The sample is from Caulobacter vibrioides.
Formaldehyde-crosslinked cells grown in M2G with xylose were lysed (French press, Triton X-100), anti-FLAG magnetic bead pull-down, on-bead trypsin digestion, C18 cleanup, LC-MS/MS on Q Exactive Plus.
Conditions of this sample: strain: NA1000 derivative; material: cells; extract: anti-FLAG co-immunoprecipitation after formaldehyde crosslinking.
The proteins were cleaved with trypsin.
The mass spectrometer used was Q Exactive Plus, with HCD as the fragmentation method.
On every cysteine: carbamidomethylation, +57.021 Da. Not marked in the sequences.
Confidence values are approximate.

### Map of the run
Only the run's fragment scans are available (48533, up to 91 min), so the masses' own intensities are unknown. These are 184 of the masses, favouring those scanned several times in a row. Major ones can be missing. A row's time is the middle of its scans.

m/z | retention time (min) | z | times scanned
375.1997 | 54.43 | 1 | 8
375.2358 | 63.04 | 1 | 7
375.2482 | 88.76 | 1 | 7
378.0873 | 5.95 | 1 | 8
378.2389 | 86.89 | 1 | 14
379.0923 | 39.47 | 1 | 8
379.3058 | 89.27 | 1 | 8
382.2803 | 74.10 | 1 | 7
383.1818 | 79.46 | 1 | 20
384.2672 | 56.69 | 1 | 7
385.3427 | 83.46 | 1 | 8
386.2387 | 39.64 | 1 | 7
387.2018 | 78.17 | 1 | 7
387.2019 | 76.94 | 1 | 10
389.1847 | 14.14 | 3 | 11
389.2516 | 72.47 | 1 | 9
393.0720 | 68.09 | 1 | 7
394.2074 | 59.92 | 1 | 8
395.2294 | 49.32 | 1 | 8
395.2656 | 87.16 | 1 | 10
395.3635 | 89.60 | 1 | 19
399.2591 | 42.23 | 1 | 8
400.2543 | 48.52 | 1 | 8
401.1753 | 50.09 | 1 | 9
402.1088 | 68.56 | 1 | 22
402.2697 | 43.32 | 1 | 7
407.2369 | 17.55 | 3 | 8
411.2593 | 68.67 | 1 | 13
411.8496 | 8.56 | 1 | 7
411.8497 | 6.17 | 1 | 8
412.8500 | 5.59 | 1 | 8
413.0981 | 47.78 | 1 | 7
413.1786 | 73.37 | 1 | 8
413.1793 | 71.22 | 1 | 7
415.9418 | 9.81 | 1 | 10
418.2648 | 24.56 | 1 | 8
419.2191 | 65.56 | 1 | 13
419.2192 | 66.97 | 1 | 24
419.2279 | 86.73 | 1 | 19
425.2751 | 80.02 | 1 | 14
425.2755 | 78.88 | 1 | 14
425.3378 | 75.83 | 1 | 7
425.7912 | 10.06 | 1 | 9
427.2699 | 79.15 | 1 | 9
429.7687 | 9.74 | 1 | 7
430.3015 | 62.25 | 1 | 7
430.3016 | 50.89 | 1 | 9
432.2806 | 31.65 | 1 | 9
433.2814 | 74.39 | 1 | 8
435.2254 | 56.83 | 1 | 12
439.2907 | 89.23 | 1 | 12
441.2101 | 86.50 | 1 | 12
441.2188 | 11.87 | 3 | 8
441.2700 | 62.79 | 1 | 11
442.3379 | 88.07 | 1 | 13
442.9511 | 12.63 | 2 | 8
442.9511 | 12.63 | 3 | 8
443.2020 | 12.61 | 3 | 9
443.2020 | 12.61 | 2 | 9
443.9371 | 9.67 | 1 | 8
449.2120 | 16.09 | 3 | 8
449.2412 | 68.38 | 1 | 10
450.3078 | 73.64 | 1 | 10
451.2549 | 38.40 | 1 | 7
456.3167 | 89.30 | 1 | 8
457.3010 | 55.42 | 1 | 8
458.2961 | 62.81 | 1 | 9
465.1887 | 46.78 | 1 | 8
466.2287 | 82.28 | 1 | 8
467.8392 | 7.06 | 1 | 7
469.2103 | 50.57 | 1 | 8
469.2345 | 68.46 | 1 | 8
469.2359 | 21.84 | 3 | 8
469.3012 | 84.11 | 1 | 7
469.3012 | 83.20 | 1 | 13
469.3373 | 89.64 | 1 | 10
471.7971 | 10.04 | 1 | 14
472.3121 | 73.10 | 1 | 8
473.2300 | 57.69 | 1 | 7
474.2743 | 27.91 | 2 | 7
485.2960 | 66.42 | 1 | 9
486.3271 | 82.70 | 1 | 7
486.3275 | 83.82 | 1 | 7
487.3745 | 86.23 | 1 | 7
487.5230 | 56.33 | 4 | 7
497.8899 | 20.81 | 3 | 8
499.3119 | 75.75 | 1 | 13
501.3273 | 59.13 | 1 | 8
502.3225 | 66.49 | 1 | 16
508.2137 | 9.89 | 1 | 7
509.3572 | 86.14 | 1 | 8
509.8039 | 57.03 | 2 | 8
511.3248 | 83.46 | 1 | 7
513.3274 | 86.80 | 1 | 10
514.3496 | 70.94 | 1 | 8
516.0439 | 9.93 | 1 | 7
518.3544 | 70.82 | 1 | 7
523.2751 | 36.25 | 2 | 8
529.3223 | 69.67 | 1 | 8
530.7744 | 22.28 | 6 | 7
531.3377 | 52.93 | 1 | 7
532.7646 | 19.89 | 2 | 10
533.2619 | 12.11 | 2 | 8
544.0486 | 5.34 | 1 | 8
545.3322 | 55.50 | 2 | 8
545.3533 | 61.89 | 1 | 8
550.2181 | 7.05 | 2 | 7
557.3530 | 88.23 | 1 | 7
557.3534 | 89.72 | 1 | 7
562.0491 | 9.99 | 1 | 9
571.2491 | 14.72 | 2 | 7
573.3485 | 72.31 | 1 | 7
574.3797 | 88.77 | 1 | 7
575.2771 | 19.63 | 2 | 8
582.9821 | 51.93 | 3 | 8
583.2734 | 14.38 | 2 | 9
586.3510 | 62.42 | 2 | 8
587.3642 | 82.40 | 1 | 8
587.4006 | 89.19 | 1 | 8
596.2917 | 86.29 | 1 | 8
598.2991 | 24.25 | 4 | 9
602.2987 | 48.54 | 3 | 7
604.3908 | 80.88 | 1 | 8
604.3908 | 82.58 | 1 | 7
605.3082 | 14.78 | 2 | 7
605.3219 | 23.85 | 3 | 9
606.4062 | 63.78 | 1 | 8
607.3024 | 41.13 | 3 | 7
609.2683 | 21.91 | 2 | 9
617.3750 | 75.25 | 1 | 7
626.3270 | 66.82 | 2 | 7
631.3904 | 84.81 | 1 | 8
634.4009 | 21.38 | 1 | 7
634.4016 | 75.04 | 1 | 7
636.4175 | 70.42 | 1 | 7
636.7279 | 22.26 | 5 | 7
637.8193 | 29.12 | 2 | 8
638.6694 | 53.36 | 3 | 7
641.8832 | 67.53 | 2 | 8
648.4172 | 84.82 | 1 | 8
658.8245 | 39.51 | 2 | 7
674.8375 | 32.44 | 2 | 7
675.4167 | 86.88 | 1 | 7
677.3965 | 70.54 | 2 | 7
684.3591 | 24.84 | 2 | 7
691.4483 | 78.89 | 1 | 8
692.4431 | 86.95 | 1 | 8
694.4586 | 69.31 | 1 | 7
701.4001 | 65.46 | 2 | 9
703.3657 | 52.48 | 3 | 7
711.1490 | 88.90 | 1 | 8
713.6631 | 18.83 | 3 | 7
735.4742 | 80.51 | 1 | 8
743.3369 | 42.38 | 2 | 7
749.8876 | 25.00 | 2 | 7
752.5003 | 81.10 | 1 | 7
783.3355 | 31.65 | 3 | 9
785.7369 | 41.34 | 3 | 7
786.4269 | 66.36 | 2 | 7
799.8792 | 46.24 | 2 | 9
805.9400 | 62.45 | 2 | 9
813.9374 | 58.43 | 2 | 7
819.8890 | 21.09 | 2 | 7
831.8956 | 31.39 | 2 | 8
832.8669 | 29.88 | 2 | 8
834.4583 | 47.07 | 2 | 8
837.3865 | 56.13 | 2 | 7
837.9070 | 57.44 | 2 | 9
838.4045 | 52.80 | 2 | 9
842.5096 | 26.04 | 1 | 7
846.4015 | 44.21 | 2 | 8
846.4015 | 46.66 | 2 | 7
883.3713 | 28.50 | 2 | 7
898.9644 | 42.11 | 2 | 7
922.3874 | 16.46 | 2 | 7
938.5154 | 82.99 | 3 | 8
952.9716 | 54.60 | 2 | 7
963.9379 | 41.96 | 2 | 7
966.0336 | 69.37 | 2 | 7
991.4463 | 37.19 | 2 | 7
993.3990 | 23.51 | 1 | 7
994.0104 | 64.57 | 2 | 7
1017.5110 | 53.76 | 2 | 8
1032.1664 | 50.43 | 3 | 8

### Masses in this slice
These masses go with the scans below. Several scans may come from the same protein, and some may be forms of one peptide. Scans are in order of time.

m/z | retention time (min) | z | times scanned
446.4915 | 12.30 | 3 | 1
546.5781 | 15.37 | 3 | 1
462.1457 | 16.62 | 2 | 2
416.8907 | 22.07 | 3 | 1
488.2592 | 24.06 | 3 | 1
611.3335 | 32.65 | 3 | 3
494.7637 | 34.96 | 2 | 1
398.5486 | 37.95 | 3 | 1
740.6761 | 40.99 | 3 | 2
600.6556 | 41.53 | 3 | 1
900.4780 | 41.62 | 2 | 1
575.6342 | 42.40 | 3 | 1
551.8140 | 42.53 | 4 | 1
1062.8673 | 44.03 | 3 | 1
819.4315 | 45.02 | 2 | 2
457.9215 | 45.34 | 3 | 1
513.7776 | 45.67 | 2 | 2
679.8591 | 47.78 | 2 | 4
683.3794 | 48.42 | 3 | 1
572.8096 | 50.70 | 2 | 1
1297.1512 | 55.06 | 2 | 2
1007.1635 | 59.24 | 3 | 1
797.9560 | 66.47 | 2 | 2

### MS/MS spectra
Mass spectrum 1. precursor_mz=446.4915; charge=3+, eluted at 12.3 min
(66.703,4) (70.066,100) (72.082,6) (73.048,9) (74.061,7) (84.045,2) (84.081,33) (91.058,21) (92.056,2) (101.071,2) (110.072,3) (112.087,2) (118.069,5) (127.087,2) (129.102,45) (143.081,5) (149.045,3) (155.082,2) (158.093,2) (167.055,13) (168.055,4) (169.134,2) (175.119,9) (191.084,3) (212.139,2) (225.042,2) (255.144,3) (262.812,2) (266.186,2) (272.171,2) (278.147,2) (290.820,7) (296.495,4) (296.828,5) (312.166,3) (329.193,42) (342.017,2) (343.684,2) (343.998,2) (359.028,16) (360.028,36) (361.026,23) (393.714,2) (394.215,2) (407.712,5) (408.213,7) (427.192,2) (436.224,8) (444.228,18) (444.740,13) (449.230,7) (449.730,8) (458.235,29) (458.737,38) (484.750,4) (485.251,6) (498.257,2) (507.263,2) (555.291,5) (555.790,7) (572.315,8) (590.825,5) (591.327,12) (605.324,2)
Interpreted peaks: none
Rank 1: no reliable match

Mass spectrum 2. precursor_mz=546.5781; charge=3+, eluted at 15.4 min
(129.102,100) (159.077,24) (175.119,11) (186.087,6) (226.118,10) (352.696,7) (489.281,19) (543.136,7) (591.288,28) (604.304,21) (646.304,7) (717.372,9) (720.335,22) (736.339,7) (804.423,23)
Interpreted peaks: y1 (175.12) | y4 (591.29) | y5 (720.34)
Rank 1: GDKADGDKMEWTER
Estimated probability: 0.60
Other contenders: other - 0.40
Source protein: Amelogenin/CpxP-related protein (CCNA_03997, A0A0H3J1T3), if the peptide is right

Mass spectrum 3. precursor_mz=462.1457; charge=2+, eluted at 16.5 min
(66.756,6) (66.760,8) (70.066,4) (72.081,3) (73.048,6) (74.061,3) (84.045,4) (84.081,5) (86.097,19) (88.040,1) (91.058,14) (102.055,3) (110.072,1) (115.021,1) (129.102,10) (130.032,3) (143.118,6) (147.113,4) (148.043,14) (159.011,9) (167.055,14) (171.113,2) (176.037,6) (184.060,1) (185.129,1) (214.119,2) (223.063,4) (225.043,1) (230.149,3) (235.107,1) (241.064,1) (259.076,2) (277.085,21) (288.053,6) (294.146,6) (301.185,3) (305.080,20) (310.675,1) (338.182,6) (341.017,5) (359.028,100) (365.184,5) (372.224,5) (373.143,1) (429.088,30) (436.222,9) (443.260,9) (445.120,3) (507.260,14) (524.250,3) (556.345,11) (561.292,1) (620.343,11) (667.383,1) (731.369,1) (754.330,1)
Interpreted peaks: none
Rank 1: unidentified

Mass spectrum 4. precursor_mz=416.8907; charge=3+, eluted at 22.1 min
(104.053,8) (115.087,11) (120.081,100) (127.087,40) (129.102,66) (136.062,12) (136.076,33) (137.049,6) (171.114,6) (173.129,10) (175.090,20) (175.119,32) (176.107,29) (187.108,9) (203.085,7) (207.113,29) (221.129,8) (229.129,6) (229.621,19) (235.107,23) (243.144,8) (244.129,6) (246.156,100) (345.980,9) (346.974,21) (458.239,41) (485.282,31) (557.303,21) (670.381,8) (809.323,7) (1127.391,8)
Interpreted peaks: y1 (175.12) | y2 (246.16) | y4 (458.24) | y4++ (229.62) | y5 (557.30) | y6 (670.38) | y2-NH3 (229.13) | a2 (221.13) | internal DK (244.13) | Imm-F (120.08)
Rank 1: FTSDKLVPDAR
Estimated probability: 0.99
Source protein: Esterase lipase family protein (CCNA_00037, A0A0H3C2K6)

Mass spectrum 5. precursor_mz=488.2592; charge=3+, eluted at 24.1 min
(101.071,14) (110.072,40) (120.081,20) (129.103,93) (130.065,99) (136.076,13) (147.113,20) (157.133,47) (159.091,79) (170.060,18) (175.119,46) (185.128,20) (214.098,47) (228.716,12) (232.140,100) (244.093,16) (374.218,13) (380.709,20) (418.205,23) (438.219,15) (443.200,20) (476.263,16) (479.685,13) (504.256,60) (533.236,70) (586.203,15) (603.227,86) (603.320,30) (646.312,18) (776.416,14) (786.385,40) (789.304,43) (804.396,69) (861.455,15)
Interpreted peaks: y1 (175.12) | y2 (232.14) | y4 (418.21) | y5 (533.24) | y6 (646.31) | b2++ (129.10) | internal ADG (244.09) | Imm-Q (101.07) | Imm-F (120.08)
Rank 1: KKFDLGQIDADGR
Estimated probability: 0.99
Source protein: DnaJ-class molecular chaperone (CCNA_02860, A0A0H3CBN0)

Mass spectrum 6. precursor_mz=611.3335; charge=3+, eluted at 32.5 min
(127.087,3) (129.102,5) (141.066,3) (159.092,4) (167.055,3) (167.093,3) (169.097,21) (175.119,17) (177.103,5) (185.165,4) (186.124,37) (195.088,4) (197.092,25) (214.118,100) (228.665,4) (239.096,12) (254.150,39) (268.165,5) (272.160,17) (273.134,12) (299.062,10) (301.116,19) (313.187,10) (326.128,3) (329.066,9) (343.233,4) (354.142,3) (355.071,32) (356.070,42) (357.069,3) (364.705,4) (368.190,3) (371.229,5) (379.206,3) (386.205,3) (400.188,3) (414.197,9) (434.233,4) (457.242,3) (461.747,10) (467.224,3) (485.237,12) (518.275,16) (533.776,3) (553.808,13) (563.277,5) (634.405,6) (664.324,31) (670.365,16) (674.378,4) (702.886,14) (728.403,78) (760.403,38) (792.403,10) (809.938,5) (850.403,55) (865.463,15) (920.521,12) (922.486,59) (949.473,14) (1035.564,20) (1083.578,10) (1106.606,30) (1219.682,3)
Interpreted peaks: none
Rank 1: unknown

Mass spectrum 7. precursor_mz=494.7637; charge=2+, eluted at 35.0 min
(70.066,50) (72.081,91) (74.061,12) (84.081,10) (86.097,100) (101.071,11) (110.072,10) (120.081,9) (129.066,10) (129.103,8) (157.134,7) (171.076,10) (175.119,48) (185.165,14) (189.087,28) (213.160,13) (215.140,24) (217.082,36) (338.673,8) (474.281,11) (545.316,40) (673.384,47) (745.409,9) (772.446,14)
Interpreted peaks: none
Rank 1: no reliable match

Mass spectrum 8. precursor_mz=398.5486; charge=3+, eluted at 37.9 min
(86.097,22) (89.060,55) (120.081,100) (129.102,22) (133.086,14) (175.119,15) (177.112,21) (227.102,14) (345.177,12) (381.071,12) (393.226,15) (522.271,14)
Interpreted peaks: y1 (175.12) | y3 (393.23) | y4 (522.27) | b3-H2O++ (133.09) | internal PE (227.10) | Imm-L/I (86.10) | Imm-F (120.08)
Rank 1: GKPEIFEAFR
Estimated probability: 0.90
Source protein: Multifunctional fatty acid oxidation complex subunit alpha FadJ (fadJ, A0A0H3CEI3)

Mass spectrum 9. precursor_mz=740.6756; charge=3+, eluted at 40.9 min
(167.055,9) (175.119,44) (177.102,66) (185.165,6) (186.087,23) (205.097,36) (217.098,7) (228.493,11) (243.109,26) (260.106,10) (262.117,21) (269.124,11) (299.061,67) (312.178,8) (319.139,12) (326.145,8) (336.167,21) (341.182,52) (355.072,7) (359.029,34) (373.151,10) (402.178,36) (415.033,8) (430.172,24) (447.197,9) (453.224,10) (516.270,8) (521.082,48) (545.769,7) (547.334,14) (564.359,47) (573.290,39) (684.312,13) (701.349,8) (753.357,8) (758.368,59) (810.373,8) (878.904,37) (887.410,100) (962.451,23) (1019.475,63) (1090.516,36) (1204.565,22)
Interpreted peaks: y1 (175.12) | y2 (312.18) | y4 (516.27) | y5 (573.29) | y6 (701.35) | y7 (758.37) | y8++ (453.22) | y9 (962.45) | y10 (1019.48) | y11 (1090.52) | y11++ (545.77) | y12 (1204.57) | y15++ (753.36) | y16++ (810.37) | y18++ (887.41) | b2 (205.10) | b3 (262.12) | b4 (319.14) | b5 (447.20) | y6-NH3 (684.31) | y18-NH3++ (878.90) | b5-NH3 (430.17) | a2 (177.10) | internal GQ (186.09) | internal GGQ (243.11) | internal PGN (269.12) | internal PGNG (326.15)
Rank 1: GFGGQPGNGPFNAGGFGQGGFHR
Estimated probability: 0.99
Source protein: DnaJ-class molecular chaperone (CCNA_02860, A0A0H3CBN0)

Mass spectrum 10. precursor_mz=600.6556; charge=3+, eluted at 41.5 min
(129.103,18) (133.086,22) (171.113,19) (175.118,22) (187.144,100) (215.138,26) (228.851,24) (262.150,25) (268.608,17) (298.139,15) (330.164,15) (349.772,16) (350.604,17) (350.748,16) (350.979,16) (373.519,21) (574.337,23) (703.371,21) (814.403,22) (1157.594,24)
Interpreted peaks: y1 (175.12) | y6 (703.37) | y11 (1157.59) | b2 (215.14) | b3 (330.16) | y7-NH3 (814.40) | a2 (187.14)
Rank 1: TIDVTIPTGAQEGQTLR
Estimated probability: 0.90
Source protein: DnaJ-class molecular chaperone (CCNA_02860, A0A0H3CBN0)

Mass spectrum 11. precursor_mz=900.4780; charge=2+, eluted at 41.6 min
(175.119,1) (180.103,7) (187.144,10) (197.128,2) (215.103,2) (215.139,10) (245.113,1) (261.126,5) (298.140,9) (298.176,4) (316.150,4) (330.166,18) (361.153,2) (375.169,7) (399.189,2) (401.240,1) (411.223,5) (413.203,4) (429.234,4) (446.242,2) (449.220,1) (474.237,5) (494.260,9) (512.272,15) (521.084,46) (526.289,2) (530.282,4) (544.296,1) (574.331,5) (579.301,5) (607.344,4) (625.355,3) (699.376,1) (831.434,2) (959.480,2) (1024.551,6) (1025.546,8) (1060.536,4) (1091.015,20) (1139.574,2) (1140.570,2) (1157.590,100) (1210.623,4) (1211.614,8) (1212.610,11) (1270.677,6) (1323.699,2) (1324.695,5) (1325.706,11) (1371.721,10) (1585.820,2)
Same neutral mass as scan 10, in a different charge state and at about the same time. Shared peaks include scan 10's b2, b3, y1 and y11.
Interpreted peaks: y1 (175.12) | y5 (574.33) | y7 (831.43) | y10 (1060.54) | y11 (1157.59) | y11++ (579.30) | y12 (1270.68) | y13 (1371.72) | y15 (1585.82) | b2 (215.14) | b3 (330.17) | b4 (429.23) | b5 (530.28) | y11-H2O (1139.57) | y11-NH3 (1140.57) | b2-H2O (197.13) | b4-H2O (411.22) | b5-H2O (512.27) | b6-H2O (625.36) | a2 (187.14) | a4 (401.24) | internal DV (215.10) | internal DVT-H2O (298.14) | internal DVT (316.15)
Rank 1: TIDVTIPTGAQEGQTLR
Estimated probability: 0.99
Source protein: DnaJ-class molecular chaperone (CCNA_02860, A0A0H3CBN0)
Another precursor seems to contribute: IM[Oxidation]NVIGEPIDEQGPIR [z=2] - b2 (261.13) | b3 (375.17) | b4 (474.24) | y6 (699.38) | y12 (1323.70)

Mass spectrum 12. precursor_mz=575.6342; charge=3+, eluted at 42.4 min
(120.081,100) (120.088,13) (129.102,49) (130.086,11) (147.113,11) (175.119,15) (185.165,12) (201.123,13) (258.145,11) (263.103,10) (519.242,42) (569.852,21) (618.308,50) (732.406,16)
Interpreted peaks: y1 (147.11) | y5 (519.24) | y6 (618.31) | b7 (732.41) | y1-H2O (129.10) | y1-NH3 (130.09) | y2-H2O (258.15) | internal FD (263.10) | Imm-F (120.08)
Rank 1: FKQVSAAFDIVGDAEK
Estimated probability: 0.90
Source protein: DnaJ-class molecular chaperone (CCNA_02860, A0A0H3CBN0)

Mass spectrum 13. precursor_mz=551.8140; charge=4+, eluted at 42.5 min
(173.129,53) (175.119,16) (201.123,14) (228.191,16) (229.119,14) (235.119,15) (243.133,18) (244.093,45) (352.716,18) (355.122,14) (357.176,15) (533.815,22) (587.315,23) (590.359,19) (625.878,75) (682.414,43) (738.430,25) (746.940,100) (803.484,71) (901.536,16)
Interpreted peaks: y1 (175.12) | y5++ (352.72) | y8++ (533.82) | y9++ (590.36) | y10++ (625.88) | y11++ (682.41) | y12++ (746.94) | y13++ (803.48) | y12-NH3++ (738.43) | internal PH (235.12) | internal IE (243.13) | internal GDA (244.09) | internal GDAL (357.18)
Rank 1: GGQGDALIELAIKPHPIYRR
Estimated probability: 0.90
Source protein: DnaJ-class molecular chaperone (CCNA_02860, A0A0H3CBN0)

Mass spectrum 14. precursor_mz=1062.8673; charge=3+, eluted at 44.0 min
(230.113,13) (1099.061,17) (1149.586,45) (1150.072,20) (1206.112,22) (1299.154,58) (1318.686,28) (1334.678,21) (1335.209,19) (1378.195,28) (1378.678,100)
Interpreted peaks: y11 (1318.69) | y19++ (1099.06) | y20++ (1149.59) | y23++ (1299.15) | y24++ (1334.68) | y25++ (1378.20) | internal TQ (230.11)
Rank 1: TTTQSAGEITGNVLFYNAPEPLNREQHAK
Estimated probability: 0.90
Source protein: SapC surface layer protein (CCNA_00215, A0A0H3C4Q7)

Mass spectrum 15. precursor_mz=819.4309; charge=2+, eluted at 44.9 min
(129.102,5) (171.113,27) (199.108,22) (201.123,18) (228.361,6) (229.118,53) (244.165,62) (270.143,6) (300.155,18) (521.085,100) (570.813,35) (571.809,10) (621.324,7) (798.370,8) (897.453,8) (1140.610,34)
Interpreted peaks: y2 (244.17) | y11 (1140.61) | y11++ (570.81) | y12++ (621.32) | b2 (229.12) | b3 (300.16) | y1-H2O (129.10) | a2 (201.12) | internal AV (171.11) | internal PT (199.11) | internal APT (270.14)
Rank 1: VEAPTPDGNVMLAVPK
Estimated probability: 0.90
Source protein: DnaJ-class molecular chaperone (CCNA_02860, A0A0H3CBN0)

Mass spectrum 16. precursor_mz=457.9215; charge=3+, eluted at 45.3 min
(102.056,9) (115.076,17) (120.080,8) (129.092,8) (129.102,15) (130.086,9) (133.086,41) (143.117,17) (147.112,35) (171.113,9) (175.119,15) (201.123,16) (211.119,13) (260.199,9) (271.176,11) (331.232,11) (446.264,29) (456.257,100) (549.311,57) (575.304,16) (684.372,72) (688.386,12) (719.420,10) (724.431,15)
Interpreted peaks: y1 (147.11) | y2 (260.20) | y3 (331.23) | y4 (446.26) | y5 (575.30) | y6 (688.39) | b4 (456.26) | b6 (684.37) | y1-H2O (129.10) | y1-NH3 (130.09) | b2-NH3 (211.12) | Imm-E (102.06)
Rank 1: ARLDIDLEDAIK
Estimated probability: 0.99
Source protein: DnaJ-class molecular chaperone (CCNA_02860, A0A0H3CBN0)

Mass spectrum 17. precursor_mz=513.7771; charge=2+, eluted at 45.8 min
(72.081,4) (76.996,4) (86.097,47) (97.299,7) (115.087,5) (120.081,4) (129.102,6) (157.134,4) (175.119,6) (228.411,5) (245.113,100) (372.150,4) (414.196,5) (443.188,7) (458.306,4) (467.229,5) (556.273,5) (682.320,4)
Interpreted peaks: y2 (245.11) | b5 (372.15) | b6 (443.19) | b7 (556.27) | a2 (115.09) | Imm-L/I (86.10)
Rank 1: AAGGDAIILPE
Estimated probability: 0.90
Source protein: Porphobilinogen deaminase (hemC, B8GXG1)

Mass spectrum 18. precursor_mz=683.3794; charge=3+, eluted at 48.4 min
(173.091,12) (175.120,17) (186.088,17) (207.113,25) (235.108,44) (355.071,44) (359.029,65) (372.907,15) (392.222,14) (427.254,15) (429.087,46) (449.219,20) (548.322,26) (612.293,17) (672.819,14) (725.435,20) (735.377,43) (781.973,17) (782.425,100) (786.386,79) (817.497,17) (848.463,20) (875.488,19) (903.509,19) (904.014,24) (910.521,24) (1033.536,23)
Interpreted peaks: y1 (175.12) | y4 (548.32) | y6 (782.43) | y7 (910.52) | y12++ (725.44) | y13++ (781.97) | y14++ (817.50) | y16++ (903.51) | internal ALIE (427.25) | y16++ isotope (904.01)
Rank 1: GGQGDALIELAIKPHPIYR
Estimated probability: 0.90
Source protein: DnaJ-class molecular chaperone (CCNA_02860, A0A0H3CBN0)

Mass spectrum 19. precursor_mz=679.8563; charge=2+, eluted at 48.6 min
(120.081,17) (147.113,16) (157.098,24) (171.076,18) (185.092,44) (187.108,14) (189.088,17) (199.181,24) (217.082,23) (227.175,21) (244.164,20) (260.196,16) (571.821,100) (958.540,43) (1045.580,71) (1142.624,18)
Interpreted peaks: y1 (147.11) | y2 (260.20) | y8 (958.54) | y9 (1045.58) | y10 (1142.62) | y10++ (571.82) | b2 (217.08) | a2 (189.09) | internal PS-CO (157.10) | internal PS (185.09)
Rank 1: TDPSDLELEVLK
Estimated probability: 0.90
Source protein: CopY/TcrY-family transcriptional regulator (CCNA_03252, A0A0H3CCU4)

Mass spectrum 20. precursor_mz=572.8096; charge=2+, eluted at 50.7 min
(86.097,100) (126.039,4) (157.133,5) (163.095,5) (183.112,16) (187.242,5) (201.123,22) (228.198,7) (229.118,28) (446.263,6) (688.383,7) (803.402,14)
Compared with scan 16, this peptide measures about 227.14 Da lighter. Recurring here: scan 16's y4 and y6. Moved by the same mass: that scan's b4 to 229.12 (b2 here).
Interpreted peaks: y4 (446.26) | y6 (688.38) | y7 (803.40) | b2 (229.12) | a2 (201.12) | Imm-L/I (86.10)
Rank 1: LDIDLEDAIK
Estimated probability: 0.90
Source protein: DnaJ-class molecular chaperone (CCNA_02860, A0A0H3CBN0)

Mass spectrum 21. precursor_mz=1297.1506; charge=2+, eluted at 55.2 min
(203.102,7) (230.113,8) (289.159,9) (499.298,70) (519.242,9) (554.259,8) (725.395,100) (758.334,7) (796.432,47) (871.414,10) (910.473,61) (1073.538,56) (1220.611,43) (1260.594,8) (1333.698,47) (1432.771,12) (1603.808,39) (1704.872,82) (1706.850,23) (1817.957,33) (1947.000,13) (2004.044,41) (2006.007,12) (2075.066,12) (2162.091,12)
Interpreted peaks: y2 (289.16) | y4 (499.30) | y6 (725.40) | y7 (796.43) | y8 (910.47) | y9 (1073.54) | y10 (1220.61) | y11 (1333.70) | y12 (1432.77) | y14 (1603.81) | y15 (1704.87) | y16 (1817.96) | y17 (1947.00) | y18 (2004.04) | y19 (2075.07) | y20 (2162.09) | b2 (203.10) | b5 (519.24) | b13 (1260.59) | b8-H2O (758.33) | b9-H2O (871.41) | internal TQ (230.11)
Rank 1: TTTQSAGEITGNVLFYNAPEPLNR
Estimated probability: 0.99
Source protein: SapC surface layer protein (CCNA_00215, A0A0H3C4Q7)

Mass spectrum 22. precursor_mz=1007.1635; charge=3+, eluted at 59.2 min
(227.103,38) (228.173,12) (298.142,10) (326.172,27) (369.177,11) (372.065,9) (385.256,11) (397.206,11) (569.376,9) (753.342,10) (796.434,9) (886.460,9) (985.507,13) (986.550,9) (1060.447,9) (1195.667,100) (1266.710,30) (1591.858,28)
Interpreted peaks: y3 (385.26) | y5 (569.38) | y8 (886.46) | y11 (1195.67) | y12 (1266.71) | y15 (1591.86) | y15++ (796.43) | b10 (1060.45) | internal PE (227.10) | internal APE (298.14) | internal PEV (326.17) | internal APEA (369.18) | internal APEV (397.21)
Rank 1: TETDQTPDTAPEAAPEVAPIVSDDLAPLR
Estimated probability: 0.90
Source protein: Shikimate kinase (aroK, B8H331)

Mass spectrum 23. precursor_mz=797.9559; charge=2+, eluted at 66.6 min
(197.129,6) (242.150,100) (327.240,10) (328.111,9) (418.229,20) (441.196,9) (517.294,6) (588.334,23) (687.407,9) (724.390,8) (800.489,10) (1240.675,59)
Interpreted peaks: y4 (418.23) | y5 (517.29) | y6 (588.33) | y7 (687.41) | y8 (800.49) | y12 (1240.68) | b3 (242.15) | internal PDD (328.11) | internal LPDD (441.20)
Rank 1: AGLLPDDILVAVN[Deamidated]GVK
Estimated probability: 0.85
Other contenders: other - 0.15
Source protein: DegP/HtrA-family serine protease (CCNA_02846, A0A0H3CA51)

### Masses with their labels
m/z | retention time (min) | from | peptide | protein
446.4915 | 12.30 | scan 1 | no label | -
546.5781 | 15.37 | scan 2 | GDKADGDKMEWTER (uncertain) | Amelogenin/CpxP-related protein (A0A0H3J1T3), if the peptide is right
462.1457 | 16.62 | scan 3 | no label | -
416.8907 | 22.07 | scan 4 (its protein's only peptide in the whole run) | FTSDKLVPDAR | Esterase lipase family protein (A0A0H3C2K6) (rests on one peptide)
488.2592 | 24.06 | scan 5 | KKFDLGQIDADGR | DnaJ-class molecular chaperone (A0A0H3CBN0)
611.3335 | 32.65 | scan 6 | no label | -
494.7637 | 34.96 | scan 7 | no label | -
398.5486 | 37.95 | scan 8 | GKPEIFEAFR | fadJ
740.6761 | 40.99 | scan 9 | GFGGQPGNGPFNAGGFGQGGFHR | DnaJ-class molecular chaperone (A0A0H3CBN0)
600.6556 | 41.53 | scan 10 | TIDVTIPTGAQEGQTLR | DnaJ-class molecular chaperone (A0A0H3CBN0)
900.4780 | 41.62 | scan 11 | TIDVTIPTGAQEGQTLR | DnaJ-class molecular chaperone (A0A0H3CBN0)
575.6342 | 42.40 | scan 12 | FKQVSAAFDIVGDAEK | DnaJ-class molecular chaperone (A0A0H3CBN0)
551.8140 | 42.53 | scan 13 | GGQGDALIELAIKPHPIYRR | DnaJ-class molecular chaperone (A0A0H3CBN0)
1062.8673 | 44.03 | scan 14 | TTTQSAGEITGNVLFYNAPEPLNREQHAK | SapC surface layer protein (A0A0H3C4Q7)
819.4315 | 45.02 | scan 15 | VEAPTPDGNVMLAVPK | DnaJ-class molecular chaperone (A0A0H3CBN0)
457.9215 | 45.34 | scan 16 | ARLDIDLEDAIK | DnaJ-class molecular chaperone (A0A0H3CBN0)
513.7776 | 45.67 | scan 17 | AAGGDAIILPE | hemC
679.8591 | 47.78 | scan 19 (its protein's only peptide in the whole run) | TDPSDLELEVLK | CopY/TcrY-family transcriptional regulator (A0A0H3CCU4) (rests on one peptide)
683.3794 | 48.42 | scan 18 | GGQGDALIELAIKPHPIYR | DnaJ-class molecular chaperone (A0A0H3CBN0)
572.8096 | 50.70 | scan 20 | LDIDLEDAIK | DnaJ-class molecular chaperone (A0A0H3CBN0)
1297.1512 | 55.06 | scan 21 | TTTQSAGEITGNVLFYNAPEPLNR | SapC surface layer protein (A0A0H3C4Q7)
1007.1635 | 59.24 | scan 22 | TETDQTPDTAPEAAPEVAPIVSDDLAPLR | aroK
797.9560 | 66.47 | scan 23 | AGLLPDDILVAVN[Deamidated]GVK | DegP/HtrA-family serine protease (A0A0H3CA51)

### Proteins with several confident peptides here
- Scans 5, 9, 10, 11, 12, 13, 15, 16, 18 and 20: 9 peptides of DnaJ-class molecular chaperone (CCNA_02860, A0A0H3CBN0). These scans cover residues 46-61, 63-75, 80-102, 149-160, 173-189, 199-218 and 240-255 of its 314 residues.
- Scans 14 and 21: 2 peptides of SapC surface layer protein (CCNA_00215, A0A0H3C4Q7). These scans cover residues 2-30 of its 262 residues.